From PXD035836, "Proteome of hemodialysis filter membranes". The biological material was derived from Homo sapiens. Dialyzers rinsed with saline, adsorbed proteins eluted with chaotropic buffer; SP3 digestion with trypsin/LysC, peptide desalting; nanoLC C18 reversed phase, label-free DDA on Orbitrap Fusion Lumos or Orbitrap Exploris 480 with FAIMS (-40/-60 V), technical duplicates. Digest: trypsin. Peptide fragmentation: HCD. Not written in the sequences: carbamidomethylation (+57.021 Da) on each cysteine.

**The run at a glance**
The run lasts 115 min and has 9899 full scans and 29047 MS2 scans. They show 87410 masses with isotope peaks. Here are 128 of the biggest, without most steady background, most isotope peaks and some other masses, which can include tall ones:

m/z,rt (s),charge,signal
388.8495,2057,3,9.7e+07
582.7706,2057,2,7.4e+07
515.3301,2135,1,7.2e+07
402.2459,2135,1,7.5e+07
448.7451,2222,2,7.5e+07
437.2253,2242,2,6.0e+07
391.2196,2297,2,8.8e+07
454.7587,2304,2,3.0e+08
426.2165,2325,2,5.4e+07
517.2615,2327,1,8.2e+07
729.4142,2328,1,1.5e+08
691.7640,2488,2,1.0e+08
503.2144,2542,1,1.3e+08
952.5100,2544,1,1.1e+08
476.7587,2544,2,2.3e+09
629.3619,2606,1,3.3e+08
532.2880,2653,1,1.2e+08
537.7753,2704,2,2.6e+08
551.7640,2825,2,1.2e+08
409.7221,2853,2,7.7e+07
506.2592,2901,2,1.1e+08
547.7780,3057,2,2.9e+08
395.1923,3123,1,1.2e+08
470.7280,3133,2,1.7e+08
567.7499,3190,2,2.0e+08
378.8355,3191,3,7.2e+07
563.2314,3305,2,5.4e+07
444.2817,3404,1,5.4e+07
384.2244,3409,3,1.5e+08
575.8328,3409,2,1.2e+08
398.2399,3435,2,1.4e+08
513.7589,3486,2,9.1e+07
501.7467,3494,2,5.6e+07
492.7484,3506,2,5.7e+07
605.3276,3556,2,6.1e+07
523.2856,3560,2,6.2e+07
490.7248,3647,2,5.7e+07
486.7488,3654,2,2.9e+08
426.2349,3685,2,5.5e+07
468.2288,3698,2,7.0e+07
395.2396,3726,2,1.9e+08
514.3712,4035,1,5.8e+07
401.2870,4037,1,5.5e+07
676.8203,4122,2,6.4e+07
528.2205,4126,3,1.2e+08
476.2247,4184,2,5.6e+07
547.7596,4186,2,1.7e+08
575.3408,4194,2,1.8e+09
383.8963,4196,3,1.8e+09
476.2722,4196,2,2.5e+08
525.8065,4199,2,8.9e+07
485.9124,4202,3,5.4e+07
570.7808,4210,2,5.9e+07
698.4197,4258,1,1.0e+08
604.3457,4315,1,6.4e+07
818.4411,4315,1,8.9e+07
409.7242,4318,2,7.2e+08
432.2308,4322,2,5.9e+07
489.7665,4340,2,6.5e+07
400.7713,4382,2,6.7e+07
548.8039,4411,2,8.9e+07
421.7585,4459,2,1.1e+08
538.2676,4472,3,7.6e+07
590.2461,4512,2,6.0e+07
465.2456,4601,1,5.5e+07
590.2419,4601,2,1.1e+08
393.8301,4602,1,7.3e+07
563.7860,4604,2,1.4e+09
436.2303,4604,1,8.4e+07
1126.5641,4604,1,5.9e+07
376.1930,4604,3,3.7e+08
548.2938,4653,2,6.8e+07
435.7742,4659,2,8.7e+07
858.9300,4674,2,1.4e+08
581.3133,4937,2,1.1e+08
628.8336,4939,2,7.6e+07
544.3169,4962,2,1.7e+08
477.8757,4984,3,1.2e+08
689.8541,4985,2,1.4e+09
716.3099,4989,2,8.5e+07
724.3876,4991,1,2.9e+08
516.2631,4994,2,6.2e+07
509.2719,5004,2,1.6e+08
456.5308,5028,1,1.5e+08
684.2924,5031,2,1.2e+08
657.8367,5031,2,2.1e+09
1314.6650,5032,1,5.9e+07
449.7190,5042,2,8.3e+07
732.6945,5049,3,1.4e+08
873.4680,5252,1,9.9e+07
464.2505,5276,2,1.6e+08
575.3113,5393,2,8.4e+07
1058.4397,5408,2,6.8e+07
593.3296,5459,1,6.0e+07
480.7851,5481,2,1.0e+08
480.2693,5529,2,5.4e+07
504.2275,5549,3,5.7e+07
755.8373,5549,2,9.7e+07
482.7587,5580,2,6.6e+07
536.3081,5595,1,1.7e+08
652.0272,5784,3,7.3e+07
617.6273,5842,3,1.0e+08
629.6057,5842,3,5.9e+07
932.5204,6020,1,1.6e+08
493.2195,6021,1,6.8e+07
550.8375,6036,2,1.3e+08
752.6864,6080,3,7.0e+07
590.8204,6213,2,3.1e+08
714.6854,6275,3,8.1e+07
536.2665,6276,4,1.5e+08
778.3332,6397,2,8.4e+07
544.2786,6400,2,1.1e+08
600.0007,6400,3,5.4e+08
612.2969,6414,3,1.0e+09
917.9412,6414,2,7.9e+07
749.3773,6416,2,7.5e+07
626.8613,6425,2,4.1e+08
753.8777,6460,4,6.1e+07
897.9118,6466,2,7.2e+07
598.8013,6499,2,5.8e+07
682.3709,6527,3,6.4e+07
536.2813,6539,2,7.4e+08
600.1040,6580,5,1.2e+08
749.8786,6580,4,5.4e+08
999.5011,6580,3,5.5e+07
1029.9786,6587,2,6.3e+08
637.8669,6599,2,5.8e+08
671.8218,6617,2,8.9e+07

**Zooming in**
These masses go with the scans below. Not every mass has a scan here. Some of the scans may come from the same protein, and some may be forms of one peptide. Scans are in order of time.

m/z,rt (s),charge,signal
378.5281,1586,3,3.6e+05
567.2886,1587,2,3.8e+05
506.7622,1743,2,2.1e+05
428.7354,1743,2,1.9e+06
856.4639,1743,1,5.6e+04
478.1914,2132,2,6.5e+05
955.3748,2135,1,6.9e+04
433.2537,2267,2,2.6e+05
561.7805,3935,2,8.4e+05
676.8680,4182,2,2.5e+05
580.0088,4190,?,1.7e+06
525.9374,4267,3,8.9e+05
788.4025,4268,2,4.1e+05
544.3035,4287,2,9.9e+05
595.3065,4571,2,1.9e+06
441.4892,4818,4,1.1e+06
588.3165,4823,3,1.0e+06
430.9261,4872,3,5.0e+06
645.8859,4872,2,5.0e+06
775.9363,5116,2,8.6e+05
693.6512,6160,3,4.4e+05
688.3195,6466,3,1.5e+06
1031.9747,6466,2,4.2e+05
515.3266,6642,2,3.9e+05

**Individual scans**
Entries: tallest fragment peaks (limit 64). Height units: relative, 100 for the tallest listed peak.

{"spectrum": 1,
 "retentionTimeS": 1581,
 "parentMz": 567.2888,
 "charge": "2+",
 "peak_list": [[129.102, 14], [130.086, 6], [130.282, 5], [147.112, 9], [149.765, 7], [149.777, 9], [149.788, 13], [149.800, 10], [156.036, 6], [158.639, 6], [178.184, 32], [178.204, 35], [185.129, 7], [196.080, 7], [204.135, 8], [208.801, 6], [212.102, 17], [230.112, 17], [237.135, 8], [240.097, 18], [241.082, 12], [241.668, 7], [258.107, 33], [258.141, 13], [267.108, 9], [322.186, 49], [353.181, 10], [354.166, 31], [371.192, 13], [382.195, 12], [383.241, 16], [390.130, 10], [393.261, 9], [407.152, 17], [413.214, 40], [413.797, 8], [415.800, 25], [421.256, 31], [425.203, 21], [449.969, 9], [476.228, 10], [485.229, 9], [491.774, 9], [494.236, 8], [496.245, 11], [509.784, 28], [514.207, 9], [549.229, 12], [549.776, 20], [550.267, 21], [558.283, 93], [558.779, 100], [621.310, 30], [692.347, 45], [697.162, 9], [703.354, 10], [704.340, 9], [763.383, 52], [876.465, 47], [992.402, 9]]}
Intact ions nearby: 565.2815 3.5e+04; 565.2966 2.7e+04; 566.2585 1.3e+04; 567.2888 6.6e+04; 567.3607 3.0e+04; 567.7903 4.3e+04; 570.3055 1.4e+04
Rank 1: QELAAAHHEK [99%]
Peak annotations: 558.779 p-NH3++, 558.283 p-H2O++, 763.383 y7, 876.465 y8, 692.347 y6, 413.214 y3, 258.107 b2, 354.166 b3-NH3, 621.310 y5, 425.203 b4-NH3, 550.267 y4, 240.097 b2-H2O, 230.112 a2, 129.102 y1-H2O, 258.141 y2-H2O, 371.192 b3, 241.082 b2-NH3, 382.195 y7++, 496.245 b5-NH3, 703.354 b7-H2O, 353.181 b3-H2O, 267.108 internal-HE, 485.229 b9-H2O++, 704.340 b7-NH3, 147.112 y1, 494.236 b9++, 185.129 internal-LA, 130.086 y1-NH3

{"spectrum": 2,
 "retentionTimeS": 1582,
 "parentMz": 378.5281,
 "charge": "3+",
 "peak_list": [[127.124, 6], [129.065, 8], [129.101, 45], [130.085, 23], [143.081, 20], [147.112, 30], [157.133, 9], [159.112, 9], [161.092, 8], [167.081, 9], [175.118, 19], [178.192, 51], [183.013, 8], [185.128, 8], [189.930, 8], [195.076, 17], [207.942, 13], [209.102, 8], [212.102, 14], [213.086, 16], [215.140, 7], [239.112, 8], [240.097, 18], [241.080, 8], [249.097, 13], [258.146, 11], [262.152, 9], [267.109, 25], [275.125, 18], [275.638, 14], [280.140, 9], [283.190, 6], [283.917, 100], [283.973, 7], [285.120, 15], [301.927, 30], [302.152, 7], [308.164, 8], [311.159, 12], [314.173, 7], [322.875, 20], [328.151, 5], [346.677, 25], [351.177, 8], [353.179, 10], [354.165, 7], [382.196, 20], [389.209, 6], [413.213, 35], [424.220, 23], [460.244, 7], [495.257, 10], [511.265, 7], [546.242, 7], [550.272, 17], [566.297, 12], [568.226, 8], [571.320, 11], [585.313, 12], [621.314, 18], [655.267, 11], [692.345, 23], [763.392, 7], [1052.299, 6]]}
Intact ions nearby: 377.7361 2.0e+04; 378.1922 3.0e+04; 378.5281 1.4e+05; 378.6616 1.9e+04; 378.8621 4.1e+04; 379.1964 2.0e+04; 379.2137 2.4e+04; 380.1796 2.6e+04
The same neutral mass as scan 1, at another charge and at about the same time. The peaks in common include that scan's y1, y3, y4, y5, y6, y7 and y7++.
Rank 1: QELAAAHHEK [99%]
Peak annotations: 129.101 y1-H2O, 413.213 y3, 147.112 y1, 346.677 y6++, 130.085 y1-NH3, 424.220 b4-H2O, 692.345 y6, 382.196 y7++, 621.314 y5, 240.097 b2-H2O, 550.272 y4, 275.638 y4++, 311.159 y5++, 566.297 b6-H2O, 258.146 y2-H2O, 495.257 b5-H2O, 353.179 b3-H2O, 280.140 internal-AAH, 351.177 internal-AAAH, 241.080 b2-NH3, 763.392 y7, 302.152 y5-H2O++, 354.165 b3-NH3

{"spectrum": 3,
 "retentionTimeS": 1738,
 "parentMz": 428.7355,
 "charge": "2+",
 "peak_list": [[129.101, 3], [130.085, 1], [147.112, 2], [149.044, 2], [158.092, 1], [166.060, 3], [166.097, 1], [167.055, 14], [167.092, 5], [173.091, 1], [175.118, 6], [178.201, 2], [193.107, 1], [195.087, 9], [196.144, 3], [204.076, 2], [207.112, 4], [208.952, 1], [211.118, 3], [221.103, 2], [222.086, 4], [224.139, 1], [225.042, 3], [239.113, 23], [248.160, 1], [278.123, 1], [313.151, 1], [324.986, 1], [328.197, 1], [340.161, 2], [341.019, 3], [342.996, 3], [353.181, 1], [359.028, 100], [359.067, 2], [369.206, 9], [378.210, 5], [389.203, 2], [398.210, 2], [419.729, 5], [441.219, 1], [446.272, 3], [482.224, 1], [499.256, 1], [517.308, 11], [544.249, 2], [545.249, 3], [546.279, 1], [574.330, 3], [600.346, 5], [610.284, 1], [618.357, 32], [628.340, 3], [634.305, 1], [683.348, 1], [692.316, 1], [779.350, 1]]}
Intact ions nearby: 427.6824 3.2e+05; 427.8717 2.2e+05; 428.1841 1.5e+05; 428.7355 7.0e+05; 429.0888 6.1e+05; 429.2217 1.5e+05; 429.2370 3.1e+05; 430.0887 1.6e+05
Rank 1: THTATGIR [99%]
Peak annotations: 618.357 y6, 239.113 b2, 517.308 y5, 369.206 y7-H2O++, 175.118 y1, 600.346 y6-H2O, 419.729 p-H2O++, 378.210 y7++, 211.118 a2, 446.272 y4, 221.103 b2-H2O, 340.161 b3, 158.092 y1-NH3, 328.197 y3-NH3

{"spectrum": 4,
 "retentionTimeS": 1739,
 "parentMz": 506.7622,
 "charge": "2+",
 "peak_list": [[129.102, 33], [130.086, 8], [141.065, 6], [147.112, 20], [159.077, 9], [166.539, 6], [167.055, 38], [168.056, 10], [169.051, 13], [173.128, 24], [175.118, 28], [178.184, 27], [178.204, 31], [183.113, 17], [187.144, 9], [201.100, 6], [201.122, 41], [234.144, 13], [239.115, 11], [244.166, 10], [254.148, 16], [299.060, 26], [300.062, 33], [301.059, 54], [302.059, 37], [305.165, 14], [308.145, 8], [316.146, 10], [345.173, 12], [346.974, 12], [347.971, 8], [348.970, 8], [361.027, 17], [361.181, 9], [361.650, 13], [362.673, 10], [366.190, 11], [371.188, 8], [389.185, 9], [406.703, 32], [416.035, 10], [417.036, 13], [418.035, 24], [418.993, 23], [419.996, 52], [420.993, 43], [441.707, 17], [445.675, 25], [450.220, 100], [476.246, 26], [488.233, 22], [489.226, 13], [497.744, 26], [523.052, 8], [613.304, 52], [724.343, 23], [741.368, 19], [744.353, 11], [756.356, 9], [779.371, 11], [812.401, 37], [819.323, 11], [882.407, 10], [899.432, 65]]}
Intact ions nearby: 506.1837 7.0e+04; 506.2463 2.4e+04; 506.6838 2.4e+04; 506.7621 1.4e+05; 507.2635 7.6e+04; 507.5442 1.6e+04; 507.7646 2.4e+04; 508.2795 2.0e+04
Rank 1: ISAQHNQSK [99%]
Peak annotations: 450.220 y8++, 899.432 y8, 613.304 y5, 201.122 b2, 812.401 y7, 129.102 y1-H2O, 406.703 y7++, 476.246 y4, 173.128 a2, 724.343 y6-NH3, 147.112 y1, 741.368 y6, 441.707 y8-NH3++, 183.113 b2-H2O, 254.148 b3-H2O, 234.144 y2, 345.173 y3-NH3, 779.371 b7, 244.166 a3, 362.673 y6-NH3++, 882.407 y8-NH3, 159.077 internal-SA, 371.188 y6++, 130.086 y1-NH3, 141.065 internal-SA-H2O

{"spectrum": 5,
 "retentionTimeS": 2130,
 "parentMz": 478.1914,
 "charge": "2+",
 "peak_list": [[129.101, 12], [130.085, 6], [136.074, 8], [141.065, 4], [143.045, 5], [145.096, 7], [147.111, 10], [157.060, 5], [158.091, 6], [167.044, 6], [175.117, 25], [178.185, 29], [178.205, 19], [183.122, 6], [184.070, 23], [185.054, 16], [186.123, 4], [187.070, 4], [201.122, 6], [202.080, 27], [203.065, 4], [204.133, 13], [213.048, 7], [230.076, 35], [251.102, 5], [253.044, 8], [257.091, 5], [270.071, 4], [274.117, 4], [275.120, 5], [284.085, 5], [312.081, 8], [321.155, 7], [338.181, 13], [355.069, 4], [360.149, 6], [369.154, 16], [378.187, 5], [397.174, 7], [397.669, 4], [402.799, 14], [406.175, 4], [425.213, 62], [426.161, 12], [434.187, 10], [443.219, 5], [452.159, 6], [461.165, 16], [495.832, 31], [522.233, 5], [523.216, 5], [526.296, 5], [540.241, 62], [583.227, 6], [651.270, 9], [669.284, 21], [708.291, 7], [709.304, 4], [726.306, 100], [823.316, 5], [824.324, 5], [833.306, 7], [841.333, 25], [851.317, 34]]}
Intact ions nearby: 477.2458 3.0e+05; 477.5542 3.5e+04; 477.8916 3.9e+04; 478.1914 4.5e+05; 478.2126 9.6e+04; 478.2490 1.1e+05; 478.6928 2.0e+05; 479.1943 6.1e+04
Rank 1: NDGEDSYR [99%]
Peak annotations: 726.306 y6, 540.241 y4, 425.213 y3, 230.076 b2, 202.080 a2, 175.117 y1, 841.333 y7, 669.284 y5, 185.054 internal-DS-H2O, 338.181 y2, 651.270 y5-H2O, 136.074 imm Y, 321.155 y2-NH3, 213.048 b2-NH3, 708.291 y6-H2O, 158.091 y1-NH3, 522.233 y4-H2O, 523.216 y4-NH3, 823.316 y7-H2O, 251.102 internal-SY, 270.071 b3-NH3, 187.070 internal-GE, 203.065 internal-DS

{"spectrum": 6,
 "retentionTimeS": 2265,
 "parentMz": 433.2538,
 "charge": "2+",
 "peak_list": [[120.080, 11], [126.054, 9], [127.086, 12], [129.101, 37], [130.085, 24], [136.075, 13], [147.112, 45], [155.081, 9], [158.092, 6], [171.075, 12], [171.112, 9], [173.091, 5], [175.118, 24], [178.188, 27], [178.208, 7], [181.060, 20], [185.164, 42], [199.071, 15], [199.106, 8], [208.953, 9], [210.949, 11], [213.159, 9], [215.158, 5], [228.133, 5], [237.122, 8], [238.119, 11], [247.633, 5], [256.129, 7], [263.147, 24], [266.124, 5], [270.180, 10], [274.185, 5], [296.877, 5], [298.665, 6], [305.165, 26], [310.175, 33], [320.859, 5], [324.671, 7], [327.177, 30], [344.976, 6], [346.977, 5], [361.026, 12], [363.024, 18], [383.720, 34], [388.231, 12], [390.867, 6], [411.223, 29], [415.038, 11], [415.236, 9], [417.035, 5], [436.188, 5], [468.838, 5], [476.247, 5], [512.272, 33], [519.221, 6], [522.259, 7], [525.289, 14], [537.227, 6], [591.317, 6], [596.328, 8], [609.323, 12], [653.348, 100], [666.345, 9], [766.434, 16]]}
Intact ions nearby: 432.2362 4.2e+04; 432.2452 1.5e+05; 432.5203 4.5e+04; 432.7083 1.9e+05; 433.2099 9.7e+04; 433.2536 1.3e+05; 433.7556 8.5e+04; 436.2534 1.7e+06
Rank 1: VLGAHNVR [99%]
Peak annotations: 653.348 y6, 185.164 a2, 383.720 y7++, 327.177 y6++, 175.118 y1, 263.147 y4++, 766.434 y7, 525.289 y4, 388.231 y3, 270.180 b3, 213.159 b2, 596.328 y5, 158.092 y1-NH3, 298.665 y5++, 266.124 internal-GAH, 274.185 y2

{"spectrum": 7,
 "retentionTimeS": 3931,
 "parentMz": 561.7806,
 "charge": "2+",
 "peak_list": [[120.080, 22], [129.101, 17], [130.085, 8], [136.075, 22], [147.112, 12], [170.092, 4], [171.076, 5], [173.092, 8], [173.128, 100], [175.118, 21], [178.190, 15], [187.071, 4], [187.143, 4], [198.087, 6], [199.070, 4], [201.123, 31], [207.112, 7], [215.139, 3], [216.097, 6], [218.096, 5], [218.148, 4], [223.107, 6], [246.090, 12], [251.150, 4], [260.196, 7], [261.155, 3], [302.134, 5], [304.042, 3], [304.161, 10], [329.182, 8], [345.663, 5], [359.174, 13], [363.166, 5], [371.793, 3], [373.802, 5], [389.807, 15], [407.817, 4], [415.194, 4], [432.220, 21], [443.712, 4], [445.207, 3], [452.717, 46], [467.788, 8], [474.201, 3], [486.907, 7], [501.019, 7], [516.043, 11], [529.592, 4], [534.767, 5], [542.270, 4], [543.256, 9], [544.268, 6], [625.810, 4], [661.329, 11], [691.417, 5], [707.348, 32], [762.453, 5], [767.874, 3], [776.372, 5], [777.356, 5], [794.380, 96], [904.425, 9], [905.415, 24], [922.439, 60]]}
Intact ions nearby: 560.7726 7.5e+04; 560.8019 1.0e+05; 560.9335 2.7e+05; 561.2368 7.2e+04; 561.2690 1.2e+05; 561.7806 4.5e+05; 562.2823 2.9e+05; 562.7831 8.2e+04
Rank 1: SLQSFQQER [99%]
Peak annotations: 173.128 a2, 794.380 y6, 922.439 y7, 452.717 y7-H2O++, 707.348 y5, 201.123 b2, 905.415 y7-NH3, 120.080 imm F, 432.220 y3, 175.118 y1, 304.161 y2, 543.256 y4-NH3, 904.425 y7-H2O, 329.182 b3, 198.087 internal-QS-H2O, 216.097 internal-QS, 345.663 y5-NH3++, 363.166 internal-QSF, 777.356 y6-NH3, 776.372 y6-H2O, 415.194 y3-NH3, 542.270 y4-H2O

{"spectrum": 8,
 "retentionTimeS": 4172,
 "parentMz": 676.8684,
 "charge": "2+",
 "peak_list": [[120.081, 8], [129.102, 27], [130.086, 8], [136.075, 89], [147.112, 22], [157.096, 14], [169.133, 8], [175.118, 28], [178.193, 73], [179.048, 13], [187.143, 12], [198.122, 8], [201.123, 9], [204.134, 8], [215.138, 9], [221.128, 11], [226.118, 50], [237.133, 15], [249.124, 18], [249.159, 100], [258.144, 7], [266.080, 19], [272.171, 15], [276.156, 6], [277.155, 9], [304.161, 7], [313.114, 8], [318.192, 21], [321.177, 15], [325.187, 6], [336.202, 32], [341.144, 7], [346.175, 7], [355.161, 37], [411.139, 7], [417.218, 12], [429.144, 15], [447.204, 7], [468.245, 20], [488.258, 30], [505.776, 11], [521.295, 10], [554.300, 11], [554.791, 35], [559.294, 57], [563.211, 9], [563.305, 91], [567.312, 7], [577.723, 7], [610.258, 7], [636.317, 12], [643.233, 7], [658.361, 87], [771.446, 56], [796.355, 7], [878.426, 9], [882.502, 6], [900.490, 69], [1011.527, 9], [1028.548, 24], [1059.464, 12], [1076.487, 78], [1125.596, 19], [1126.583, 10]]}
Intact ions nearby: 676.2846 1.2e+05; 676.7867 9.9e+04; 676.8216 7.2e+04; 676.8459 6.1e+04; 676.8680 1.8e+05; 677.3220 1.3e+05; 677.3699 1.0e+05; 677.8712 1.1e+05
Rank 1: VGAPQEIVAANQR [99%]
Peak annotations: 563.305 y10++, 658.361 y6, 900.490 y8, 559.294 y5, 771.446 y7, 226.118 internal-PQ, 355.161 internal-PQE, 554.791 y10-NH3++, 488.258 y4, 175.118 y1, 129.102 a2, 1028.548 y9, 468.245 internal-PQEI, 1125.596 y10, 321.177 y6-NH3++, 157.096 b2, 417.218 y3, 505.776 y9-H2O++, 554.300 y10-H2O++, 1011.527 y9-NH3, 198.122 internal-PQ-CO, 567.312 internal-PQEIV, 325.187 b4

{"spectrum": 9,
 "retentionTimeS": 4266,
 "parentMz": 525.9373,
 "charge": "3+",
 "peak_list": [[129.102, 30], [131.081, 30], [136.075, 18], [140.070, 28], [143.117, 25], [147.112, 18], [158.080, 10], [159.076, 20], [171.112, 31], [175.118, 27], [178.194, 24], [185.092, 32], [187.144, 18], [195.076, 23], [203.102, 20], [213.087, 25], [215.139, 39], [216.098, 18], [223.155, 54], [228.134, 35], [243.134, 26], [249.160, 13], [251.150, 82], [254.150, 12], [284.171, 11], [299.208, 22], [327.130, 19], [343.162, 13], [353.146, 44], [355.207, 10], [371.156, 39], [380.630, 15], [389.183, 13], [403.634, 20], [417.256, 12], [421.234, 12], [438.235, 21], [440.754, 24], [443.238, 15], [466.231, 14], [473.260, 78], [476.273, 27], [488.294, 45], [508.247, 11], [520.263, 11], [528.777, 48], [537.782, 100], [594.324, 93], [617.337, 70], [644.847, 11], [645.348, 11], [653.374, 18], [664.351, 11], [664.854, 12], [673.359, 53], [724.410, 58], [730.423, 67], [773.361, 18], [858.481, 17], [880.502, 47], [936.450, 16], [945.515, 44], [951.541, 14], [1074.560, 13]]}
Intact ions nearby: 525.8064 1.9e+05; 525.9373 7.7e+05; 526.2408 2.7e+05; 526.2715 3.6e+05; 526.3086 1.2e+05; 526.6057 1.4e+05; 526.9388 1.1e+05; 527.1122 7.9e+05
Rank 1: ETGTLESQLEANKR [99%]
Peak annotations: 537.782 y9++, 594.324 y10++, 473.260 y8++, 617.337 y5, 730.423 y6, 673.359 y12++, 528.777 y9-H2O++, 488.294 y4, 945.515 y8, 371.156 b4-H2O, 215.139 internal-TL, 131.081 internal-TG-CO, 175.118 y1, 243.134 internal-LE, 213.087 b2-H2O, 159.076 internal-TG, 203.102 a2, 187.144 internal-TL-CO, 216.098 internal-SQ, 858.481 y7, 1074.560 y9, 417.256 y3, 664.854 y12-H2O++ isotope, 421.234 y7-NH3++, 645.348 y11++ isotope, 664.351 y12-H2O++, 520.263 p-NH3+++, 644.847 y11++

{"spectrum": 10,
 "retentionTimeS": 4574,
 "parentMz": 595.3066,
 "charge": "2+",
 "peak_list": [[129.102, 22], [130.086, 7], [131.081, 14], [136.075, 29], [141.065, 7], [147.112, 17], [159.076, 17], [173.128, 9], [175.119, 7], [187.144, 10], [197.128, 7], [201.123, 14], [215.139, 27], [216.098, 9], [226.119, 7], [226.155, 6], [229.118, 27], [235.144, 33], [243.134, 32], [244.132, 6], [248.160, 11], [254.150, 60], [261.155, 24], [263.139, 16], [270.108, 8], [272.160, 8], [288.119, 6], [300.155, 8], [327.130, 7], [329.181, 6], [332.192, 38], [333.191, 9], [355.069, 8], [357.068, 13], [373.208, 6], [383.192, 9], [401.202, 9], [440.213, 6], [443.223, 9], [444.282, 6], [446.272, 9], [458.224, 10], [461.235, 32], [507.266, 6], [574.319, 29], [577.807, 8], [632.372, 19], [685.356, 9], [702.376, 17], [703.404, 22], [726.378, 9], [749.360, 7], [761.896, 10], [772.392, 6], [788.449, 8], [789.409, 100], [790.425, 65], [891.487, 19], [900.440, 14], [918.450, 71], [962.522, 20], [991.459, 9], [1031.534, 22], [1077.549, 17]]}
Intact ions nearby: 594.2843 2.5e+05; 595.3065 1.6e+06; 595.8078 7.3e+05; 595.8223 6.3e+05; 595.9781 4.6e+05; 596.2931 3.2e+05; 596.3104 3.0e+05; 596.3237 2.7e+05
Rank 1: GTLESQLEANK [99%]
Peak annotations: 789.409 y7, 918.450 y8, 254.150 b3-H2O, 332.192 y3, 243.134 internal-LE, 461.235 y4, 574.319 y5, 215.139 internal-TL, 261.155 y2, 129.102 y1-H2O, 1031.534 y9, 147.112 y1, 159.076 b2, 702.376 y6, 900.440 y8-H2O, 131.081 a2, 458.224 internal-LESQ, 187.144 internal-TL-CO, 216.098 internal-SQ, 685.356 y6-NH3, 383.192 b4-H2O, 443.223 y4-H2O, 401.202 b4, 272.160 b3, 141.065 b2-H2O, 130.086 y1-NH3, 197.128 internal-TL-H2O, 244.132 y2-NH3, 373.208 a4, 329.181 internal-SQL, 507.266 y9-H2O++

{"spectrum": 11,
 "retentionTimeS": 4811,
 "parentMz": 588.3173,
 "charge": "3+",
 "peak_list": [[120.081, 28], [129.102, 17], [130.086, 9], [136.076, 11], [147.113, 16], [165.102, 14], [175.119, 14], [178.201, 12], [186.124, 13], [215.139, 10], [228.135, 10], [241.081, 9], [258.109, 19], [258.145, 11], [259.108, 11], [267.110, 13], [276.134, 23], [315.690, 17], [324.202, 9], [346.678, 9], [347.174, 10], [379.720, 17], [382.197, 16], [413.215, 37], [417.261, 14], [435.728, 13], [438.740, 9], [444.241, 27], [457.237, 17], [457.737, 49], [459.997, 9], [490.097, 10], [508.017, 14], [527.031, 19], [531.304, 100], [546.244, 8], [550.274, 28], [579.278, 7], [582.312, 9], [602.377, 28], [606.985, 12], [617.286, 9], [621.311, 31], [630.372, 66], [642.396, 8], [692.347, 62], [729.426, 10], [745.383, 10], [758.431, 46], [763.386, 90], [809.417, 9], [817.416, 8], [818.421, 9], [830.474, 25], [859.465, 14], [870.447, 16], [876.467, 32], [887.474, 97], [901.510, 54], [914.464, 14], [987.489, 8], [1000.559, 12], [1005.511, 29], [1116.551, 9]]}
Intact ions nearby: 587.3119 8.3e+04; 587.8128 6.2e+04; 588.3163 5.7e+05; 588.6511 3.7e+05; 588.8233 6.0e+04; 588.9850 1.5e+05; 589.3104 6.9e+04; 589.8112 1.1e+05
Compared with scan 1, the neutral mass is about 629.37 Da heavier. Recurring here: scan 1's y1, y3, y4, y5, y6, y7, y7++ and y8. Shifted by that mass: scan 1's b2 to 887.474 (b7 here), b3 to 1000.559 (b8 here).
Rank 1: RFLNVQELAAAHHEK [99%]
Peak annotations: 531.304 b4, 887.474 b7, 763.386 y7, 630.372 b5, 692.347 y6, 758.431 b6, 413.215 y3, 876.467 y8, 621.311 y5, 1005.511 y9, 602.377 a5, 120.081 imm F, 550.274 y4, 444.241 b7++, 258.109 internal-QE, 315.690 b5++, 129.102 y1-H2O, 379.720 b6++, 382.197 y7++, 870.447 b7-NH3, 147.113 y1, 417.261 b3, 435.728 b7-NH3++, 267.110 internal-HE, 1000.559 b8, 258.145 y2-H2O, 228.135 internal-LN, 582.312 p-H2O+++, 346.678 y6++, 438.740 y8++, 1116.551 y10-NH3, 130.086 y1-NH3

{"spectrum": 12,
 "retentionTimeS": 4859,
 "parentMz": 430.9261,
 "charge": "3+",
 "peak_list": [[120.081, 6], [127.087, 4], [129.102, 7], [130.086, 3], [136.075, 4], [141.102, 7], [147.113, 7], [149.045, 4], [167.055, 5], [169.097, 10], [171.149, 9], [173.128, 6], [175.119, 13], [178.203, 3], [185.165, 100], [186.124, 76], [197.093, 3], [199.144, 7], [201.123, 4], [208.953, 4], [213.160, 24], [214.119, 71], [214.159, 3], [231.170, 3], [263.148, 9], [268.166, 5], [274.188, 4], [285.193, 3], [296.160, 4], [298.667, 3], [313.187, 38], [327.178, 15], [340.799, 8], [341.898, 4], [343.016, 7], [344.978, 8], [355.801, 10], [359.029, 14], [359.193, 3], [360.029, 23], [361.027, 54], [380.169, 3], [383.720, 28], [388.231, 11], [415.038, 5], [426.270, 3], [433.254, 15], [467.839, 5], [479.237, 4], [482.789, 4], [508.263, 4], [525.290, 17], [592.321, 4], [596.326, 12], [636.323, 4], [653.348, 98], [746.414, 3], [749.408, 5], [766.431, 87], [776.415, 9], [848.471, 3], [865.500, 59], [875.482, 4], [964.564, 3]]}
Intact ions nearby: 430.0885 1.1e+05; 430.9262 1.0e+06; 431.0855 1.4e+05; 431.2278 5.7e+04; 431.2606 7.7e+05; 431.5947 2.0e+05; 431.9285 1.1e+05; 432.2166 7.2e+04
Compared with scan 6, this peptide measures about 425.26 Da heavier. The peaks in common include that scan's y4, y4++, y5, y5++, y6, y6++, y7 and y7++.
Rank 1: LVNVVLGAHNVR [99%]
Peak annotations: 185.165 a2, 653.348 y6, 766.431 y7, 186.124 internal-VN-CO, 214.119 internal-VN, 865.500 y8, 313.187 internal-VNV, 383.720 y7++, 213.160 b2, 525.290 y4, 327.178 y6++, 433.254 y8++, 175.119 y1, 596.326 y5, 388.231 y3, 171.149 internal-VV-CO, 263.148 y4++, 199.144 internal-VV, 749.408 y7-NH3, 636.323 y6-NH3, 508.263 y4-NH3, 482.789 y9++, 274.188 y2, 298.667 y5++, 964.564 y9, 380.169 internal-GAHN, 848.471 y8-NH3, 426.270 b4

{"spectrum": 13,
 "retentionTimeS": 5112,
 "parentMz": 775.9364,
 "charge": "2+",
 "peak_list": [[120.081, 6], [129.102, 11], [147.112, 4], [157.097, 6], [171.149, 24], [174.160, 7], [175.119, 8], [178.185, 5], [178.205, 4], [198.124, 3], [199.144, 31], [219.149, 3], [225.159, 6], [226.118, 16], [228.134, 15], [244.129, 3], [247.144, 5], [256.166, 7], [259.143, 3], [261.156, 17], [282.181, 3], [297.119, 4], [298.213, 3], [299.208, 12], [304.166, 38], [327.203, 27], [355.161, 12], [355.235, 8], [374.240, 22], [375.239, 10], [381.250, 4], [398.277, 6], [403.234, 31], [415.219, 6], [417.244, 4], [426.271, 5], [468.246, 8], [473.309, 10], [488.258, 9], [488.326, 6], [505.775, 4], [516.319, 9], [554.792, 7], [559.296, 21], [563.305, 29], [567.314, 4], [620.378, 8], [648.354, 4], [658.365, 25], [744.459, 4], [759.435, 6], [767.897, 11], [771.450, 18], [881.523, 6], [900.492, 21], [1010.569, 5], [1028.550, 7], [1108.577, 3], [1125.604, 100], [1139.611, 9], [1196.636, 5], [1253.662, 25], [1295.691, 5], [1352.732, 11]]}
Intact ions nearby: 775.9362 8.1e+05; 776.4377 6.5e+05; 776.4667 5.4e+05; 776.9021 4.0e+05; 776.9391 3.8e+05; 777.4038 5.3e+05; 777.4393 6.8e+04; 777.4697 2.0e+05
Relative to scan 8, the neutral mass is about 198.14 Da heavier. The peaks in common include scan 8's y4, y5, y6, y7, y8, y9, y10 and y10++. Moved by the same mass: that scan's b2 to 355.235 (b4 here).
Rank 1: VVVGAPQEIVAANQR [99%]
Peak annotations: 1125.604 y10, 199.144 b2, 563.305 y10++, 327.203 internal-VVGA, 658.365 y6, 1253.662 y12, 171.149 a2, 559.296 y5, 900.492 y8, 771.450 y7, 226.118 internal-PQ, 228.134 internal-VGA, 355.161 internal-PQE, 129.102 internal-VG-CO, 1352.732 y13, 488.258 y4, 468.246 internal-PQEI, 355.235 b4, 175.119 y1, 554.792 y10-NH3++, 1028.550 y9, 256.166 internal-VVG, 398.277 a5, 157.097 internal-VG, 426.271 b5, 1196.636 y11, 505.775 y9-H2O++, 567.314 internal-PQEIV, 1108.577 y10-NH3, 198.124 internal-PQ-CO, 298.213 b3

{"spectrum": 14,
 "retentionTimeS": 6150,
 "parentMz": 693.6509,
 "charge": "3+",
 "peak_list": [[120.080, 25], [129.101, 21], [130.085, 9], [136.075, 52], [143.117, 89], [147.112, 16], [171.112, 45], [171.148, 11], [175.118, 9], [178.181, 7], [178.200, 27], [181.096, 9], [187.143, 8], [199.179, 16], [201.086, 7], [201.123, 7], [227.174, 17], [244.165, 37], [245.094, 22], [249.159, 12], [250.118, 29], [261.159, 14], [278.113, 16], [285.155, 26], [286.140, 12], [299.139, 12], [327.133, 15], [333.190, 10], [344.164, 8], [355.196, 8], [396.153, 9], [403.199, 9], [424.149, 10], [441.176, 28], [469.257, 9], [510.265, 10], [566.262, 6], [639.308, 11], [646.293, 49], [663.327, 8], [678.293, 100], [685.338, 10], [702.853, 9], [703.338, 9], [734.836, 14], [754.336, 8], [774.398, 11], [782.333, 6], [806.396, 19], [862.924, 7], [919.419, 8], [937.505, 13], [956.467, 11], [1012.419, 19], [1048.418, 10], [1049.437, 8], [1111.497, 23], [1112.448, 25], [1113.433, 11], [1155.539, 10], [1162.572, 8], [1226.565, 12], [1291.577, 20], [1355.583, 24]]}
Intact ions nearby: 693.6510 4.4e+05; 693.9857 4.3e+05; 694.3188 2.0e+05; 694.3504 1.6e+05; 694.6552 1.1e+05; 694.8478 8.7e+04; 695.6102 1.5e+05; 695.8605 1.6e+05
Rank 1: GLNYYLPM(+15.99)VEEDEHEPK [99%]
Peak annotations: 678.293 y11++, 143.117 a2, 136.075 imm Y, 646.293 y11-CH4SO++, 171.112 b2, 244.165 y2, 250.118 internal-NY-CO, 441.176 internal-NYY, 285.155 b3, 1355.583 y11, 1111.497 y9, 245.094 internal-PM(+15.99), 129.101 y1-H2O, 1291.577 y11-CH4SO, 1012.419 y8, 278.113 internal-NY, 147.112 y1, 327.133 internal-YY, 734.836 y12++, 299.139 internal-YY-CO, 639.308 y5, 510.265 y4, 396.153 internal-EHE, 130.085 y1-NH3, 355.196 y3-H2O, 754.336 y6, 344.164 internal-PM(+15.99)V

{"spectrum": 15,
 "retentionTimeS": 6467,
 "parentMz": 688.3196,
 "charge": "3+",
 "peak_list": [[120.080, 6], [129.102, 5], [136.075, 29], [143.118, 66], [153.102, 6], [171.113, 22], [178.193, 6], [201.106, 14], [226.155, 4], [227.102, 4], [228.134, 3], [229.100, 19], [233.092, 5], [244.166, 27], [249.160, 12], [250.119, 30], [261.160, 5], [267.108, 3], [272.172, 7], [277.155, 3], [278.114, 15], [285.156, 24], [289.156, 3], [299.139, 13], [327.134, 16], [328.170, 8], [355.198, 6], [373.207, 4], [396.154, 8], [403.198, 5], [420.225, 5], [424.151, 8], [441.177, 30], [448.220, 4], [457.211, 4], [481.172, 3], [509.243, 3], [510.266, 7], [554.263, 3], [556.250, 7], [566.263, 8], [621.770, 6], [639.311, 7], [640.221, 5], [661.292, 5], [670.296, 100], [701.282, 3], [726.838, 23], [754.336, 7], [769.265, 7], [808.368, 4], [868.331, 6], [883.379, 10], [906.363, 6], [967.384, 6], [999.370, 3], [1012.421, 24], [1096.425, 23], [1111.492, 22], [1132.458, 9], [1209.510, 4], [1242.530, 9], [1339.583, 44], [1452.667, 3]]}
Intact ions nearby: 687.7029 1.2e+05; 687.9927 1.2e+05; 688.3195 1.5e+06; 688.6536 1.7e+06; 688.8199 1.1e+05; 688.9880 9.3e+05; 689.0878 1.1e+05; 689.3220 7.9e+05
Compared with scan 14, this peptide measures about 15.99 Da lighter. The peaks in common include scan 14's b2, b3, y2, y4, y5, y6, y8 and y9. Shifted by that mass, divided by the ion's charge: that scan's y11 to 1339.583, y11++ to 670.296, y12++ to 726.838.
Rank 1: GLNYYLPMVEEDEHEPK [99%]
Peak annotations: 670.296 y11++, 143.118 a2, 1339.583 y11, 441.177 internal-NYY, 250.119 internal-NY-CO, 136.075 imm Y, 244.166 y2, 285.156 b3, 1012.421 y8, 726.838 y12++, 1111.492 y9, 171.113 b2, 229.100 internal-PM, 327.134 internal-YY, 278.114 internal-NY, 201.106 internal-PM-CO, 299.139 internal-YY-CO, 249.160 internal-YL-CO, 883.379 y7, 1242.530 y10, 396.154 internal-EHE, 328.170 internal-PMV, 639.311 y5, 556.250 y9++, 510.266 y4, 754.336 y6, 355.198 y3-H2O, 153.102 b2-H2O, 621.770 y10++, 129.102 y1-H2O, 420.225 a4, 661.292 y11-H2O++, 808.368 y13++, 457.211 internal-PMVE, 227.102 internal-EP, 226.155 y2-H2O, 448.220 b4, 373.207 y3, 267.108 internal-EH, 277.155 internal-YL, 701.282 internal-PMVEED, 1452.667 y12, 228.134 internal-LN, 554.263 internal-LNYY

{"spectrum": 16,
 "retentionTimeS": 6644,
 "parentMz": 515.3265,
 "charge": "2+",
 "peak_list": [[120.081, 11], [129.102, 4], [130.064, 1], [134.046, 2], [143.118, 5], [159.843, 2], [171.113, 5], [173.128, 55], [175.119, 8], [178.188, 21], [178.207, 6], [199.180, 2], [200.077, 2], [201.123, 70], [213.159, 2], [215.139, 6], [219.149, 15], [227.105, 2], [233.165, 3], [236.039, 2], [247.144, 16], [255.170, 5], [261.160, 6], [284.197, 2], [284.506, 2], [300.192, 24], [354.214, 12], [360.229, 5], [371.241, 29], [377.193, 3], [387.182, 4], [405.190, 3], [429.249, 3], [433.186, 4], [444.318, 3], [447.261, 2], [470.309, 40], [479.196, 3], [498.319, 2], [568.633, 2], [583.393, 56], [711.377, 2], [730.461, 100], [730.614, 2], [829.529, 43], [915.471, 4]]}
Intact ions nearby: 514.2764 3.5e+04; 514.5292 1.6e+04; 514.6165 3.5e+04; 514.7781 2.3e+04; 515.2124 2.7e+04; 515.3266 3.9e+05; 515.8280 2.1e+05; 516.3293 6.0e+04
Rank 1: SLVFLVPVR [99%]
Peak annotations: 730.461 y6, 201.123 b2, 583.393 y5, 173.128 a2, 829.529 y7, 470.309 y4, 371.241 y3, 300.192 b3, 247.144 internal-VF, 219.149 internal-VF-CO, 354.214 y3-NH3, 120.081 imm F, 175.119 y1, 261.160 internal-FL, 360.229 internal-LVF, 429.249 b4-H2O, 233.165 internal-FL-CO, 447.261 b4, 213.159 internal-LV

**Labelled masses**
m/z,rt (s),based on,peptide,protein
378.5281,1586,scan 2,QELAAAHHEK,SPTA1
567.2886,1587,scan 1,QELAAAHHEK,SPTA1
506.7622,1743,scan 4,ISAQHNQSK,SPTA1
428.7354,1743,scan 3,THTATGIR,ITGAM
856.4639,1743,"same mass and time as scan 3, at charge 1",THTATGIR,ITGAM
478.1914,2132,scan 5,NDGEDSYR,ITGAM
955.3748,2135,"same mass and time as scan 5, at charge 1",NDGEDSYR,ITGAM
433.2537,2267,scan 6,VLGAHNVR,PRTN3
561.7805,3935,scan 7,SLQSFQQER,SPTA1
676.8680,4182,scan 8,VGAPQEIVAANQR,ITGAM
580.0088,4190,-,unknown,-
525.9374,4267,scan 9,ETGTLESQLEANKR,SPTA1
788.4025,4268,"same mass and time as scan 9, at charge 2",ETGTLESQLEANKR,SPTA1
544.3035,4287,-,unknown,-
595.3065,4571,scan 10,GTLESQLEANK,SPTA1
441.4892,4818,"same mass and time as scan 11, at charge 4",RFLNVQELAAAHHEK,SPTA1
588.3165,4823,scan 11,RFLNVQELAAAHHEK,SPTA1
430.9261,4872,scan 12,LVNVVLGAHNVR,PRTN3
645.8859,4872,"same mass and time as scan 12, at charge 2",LVNVVLGAHNVR,PRTN3
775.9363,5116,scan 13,VVVGAPQEIVAANQR,ITGAM
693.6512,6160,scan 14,GLNYYLPM(+15.99)VEEDEHEPK,SPTA1
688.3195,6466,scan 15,GLNYYLPMVEEDEHEPK,SPTA1
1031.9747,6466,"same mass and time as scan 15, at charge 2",GLNYYLPMVEEDEHEPK,SPTA1
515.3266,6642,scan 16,SLVFLVPVR,ITGAM

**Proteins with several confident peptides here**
- Scans 1, 2, 4, 7, 9, 10, 11, 14 and 15: 7 peptides of Spectrin alpha chain, erythrocytic 1 (SPTA1, P02549). These scans cover residues 1694-1708, 1976-1984, 1996-2004, 2188-2201 and 2302-2318 of its 2419 residues.
- Scans 3, 5, 8, 13 and 16: 5 peptides of Integrin alpha-M (ITGAM, P11215). These scans cover residues 46-60, 225-232, 808-815 and 968-976 of its 1152 residues.
- Scans 6 and 12: 2 peptides of Myeloblastin (PRTN3, P24158). These scans cover residues 80-91 of its 256 residues.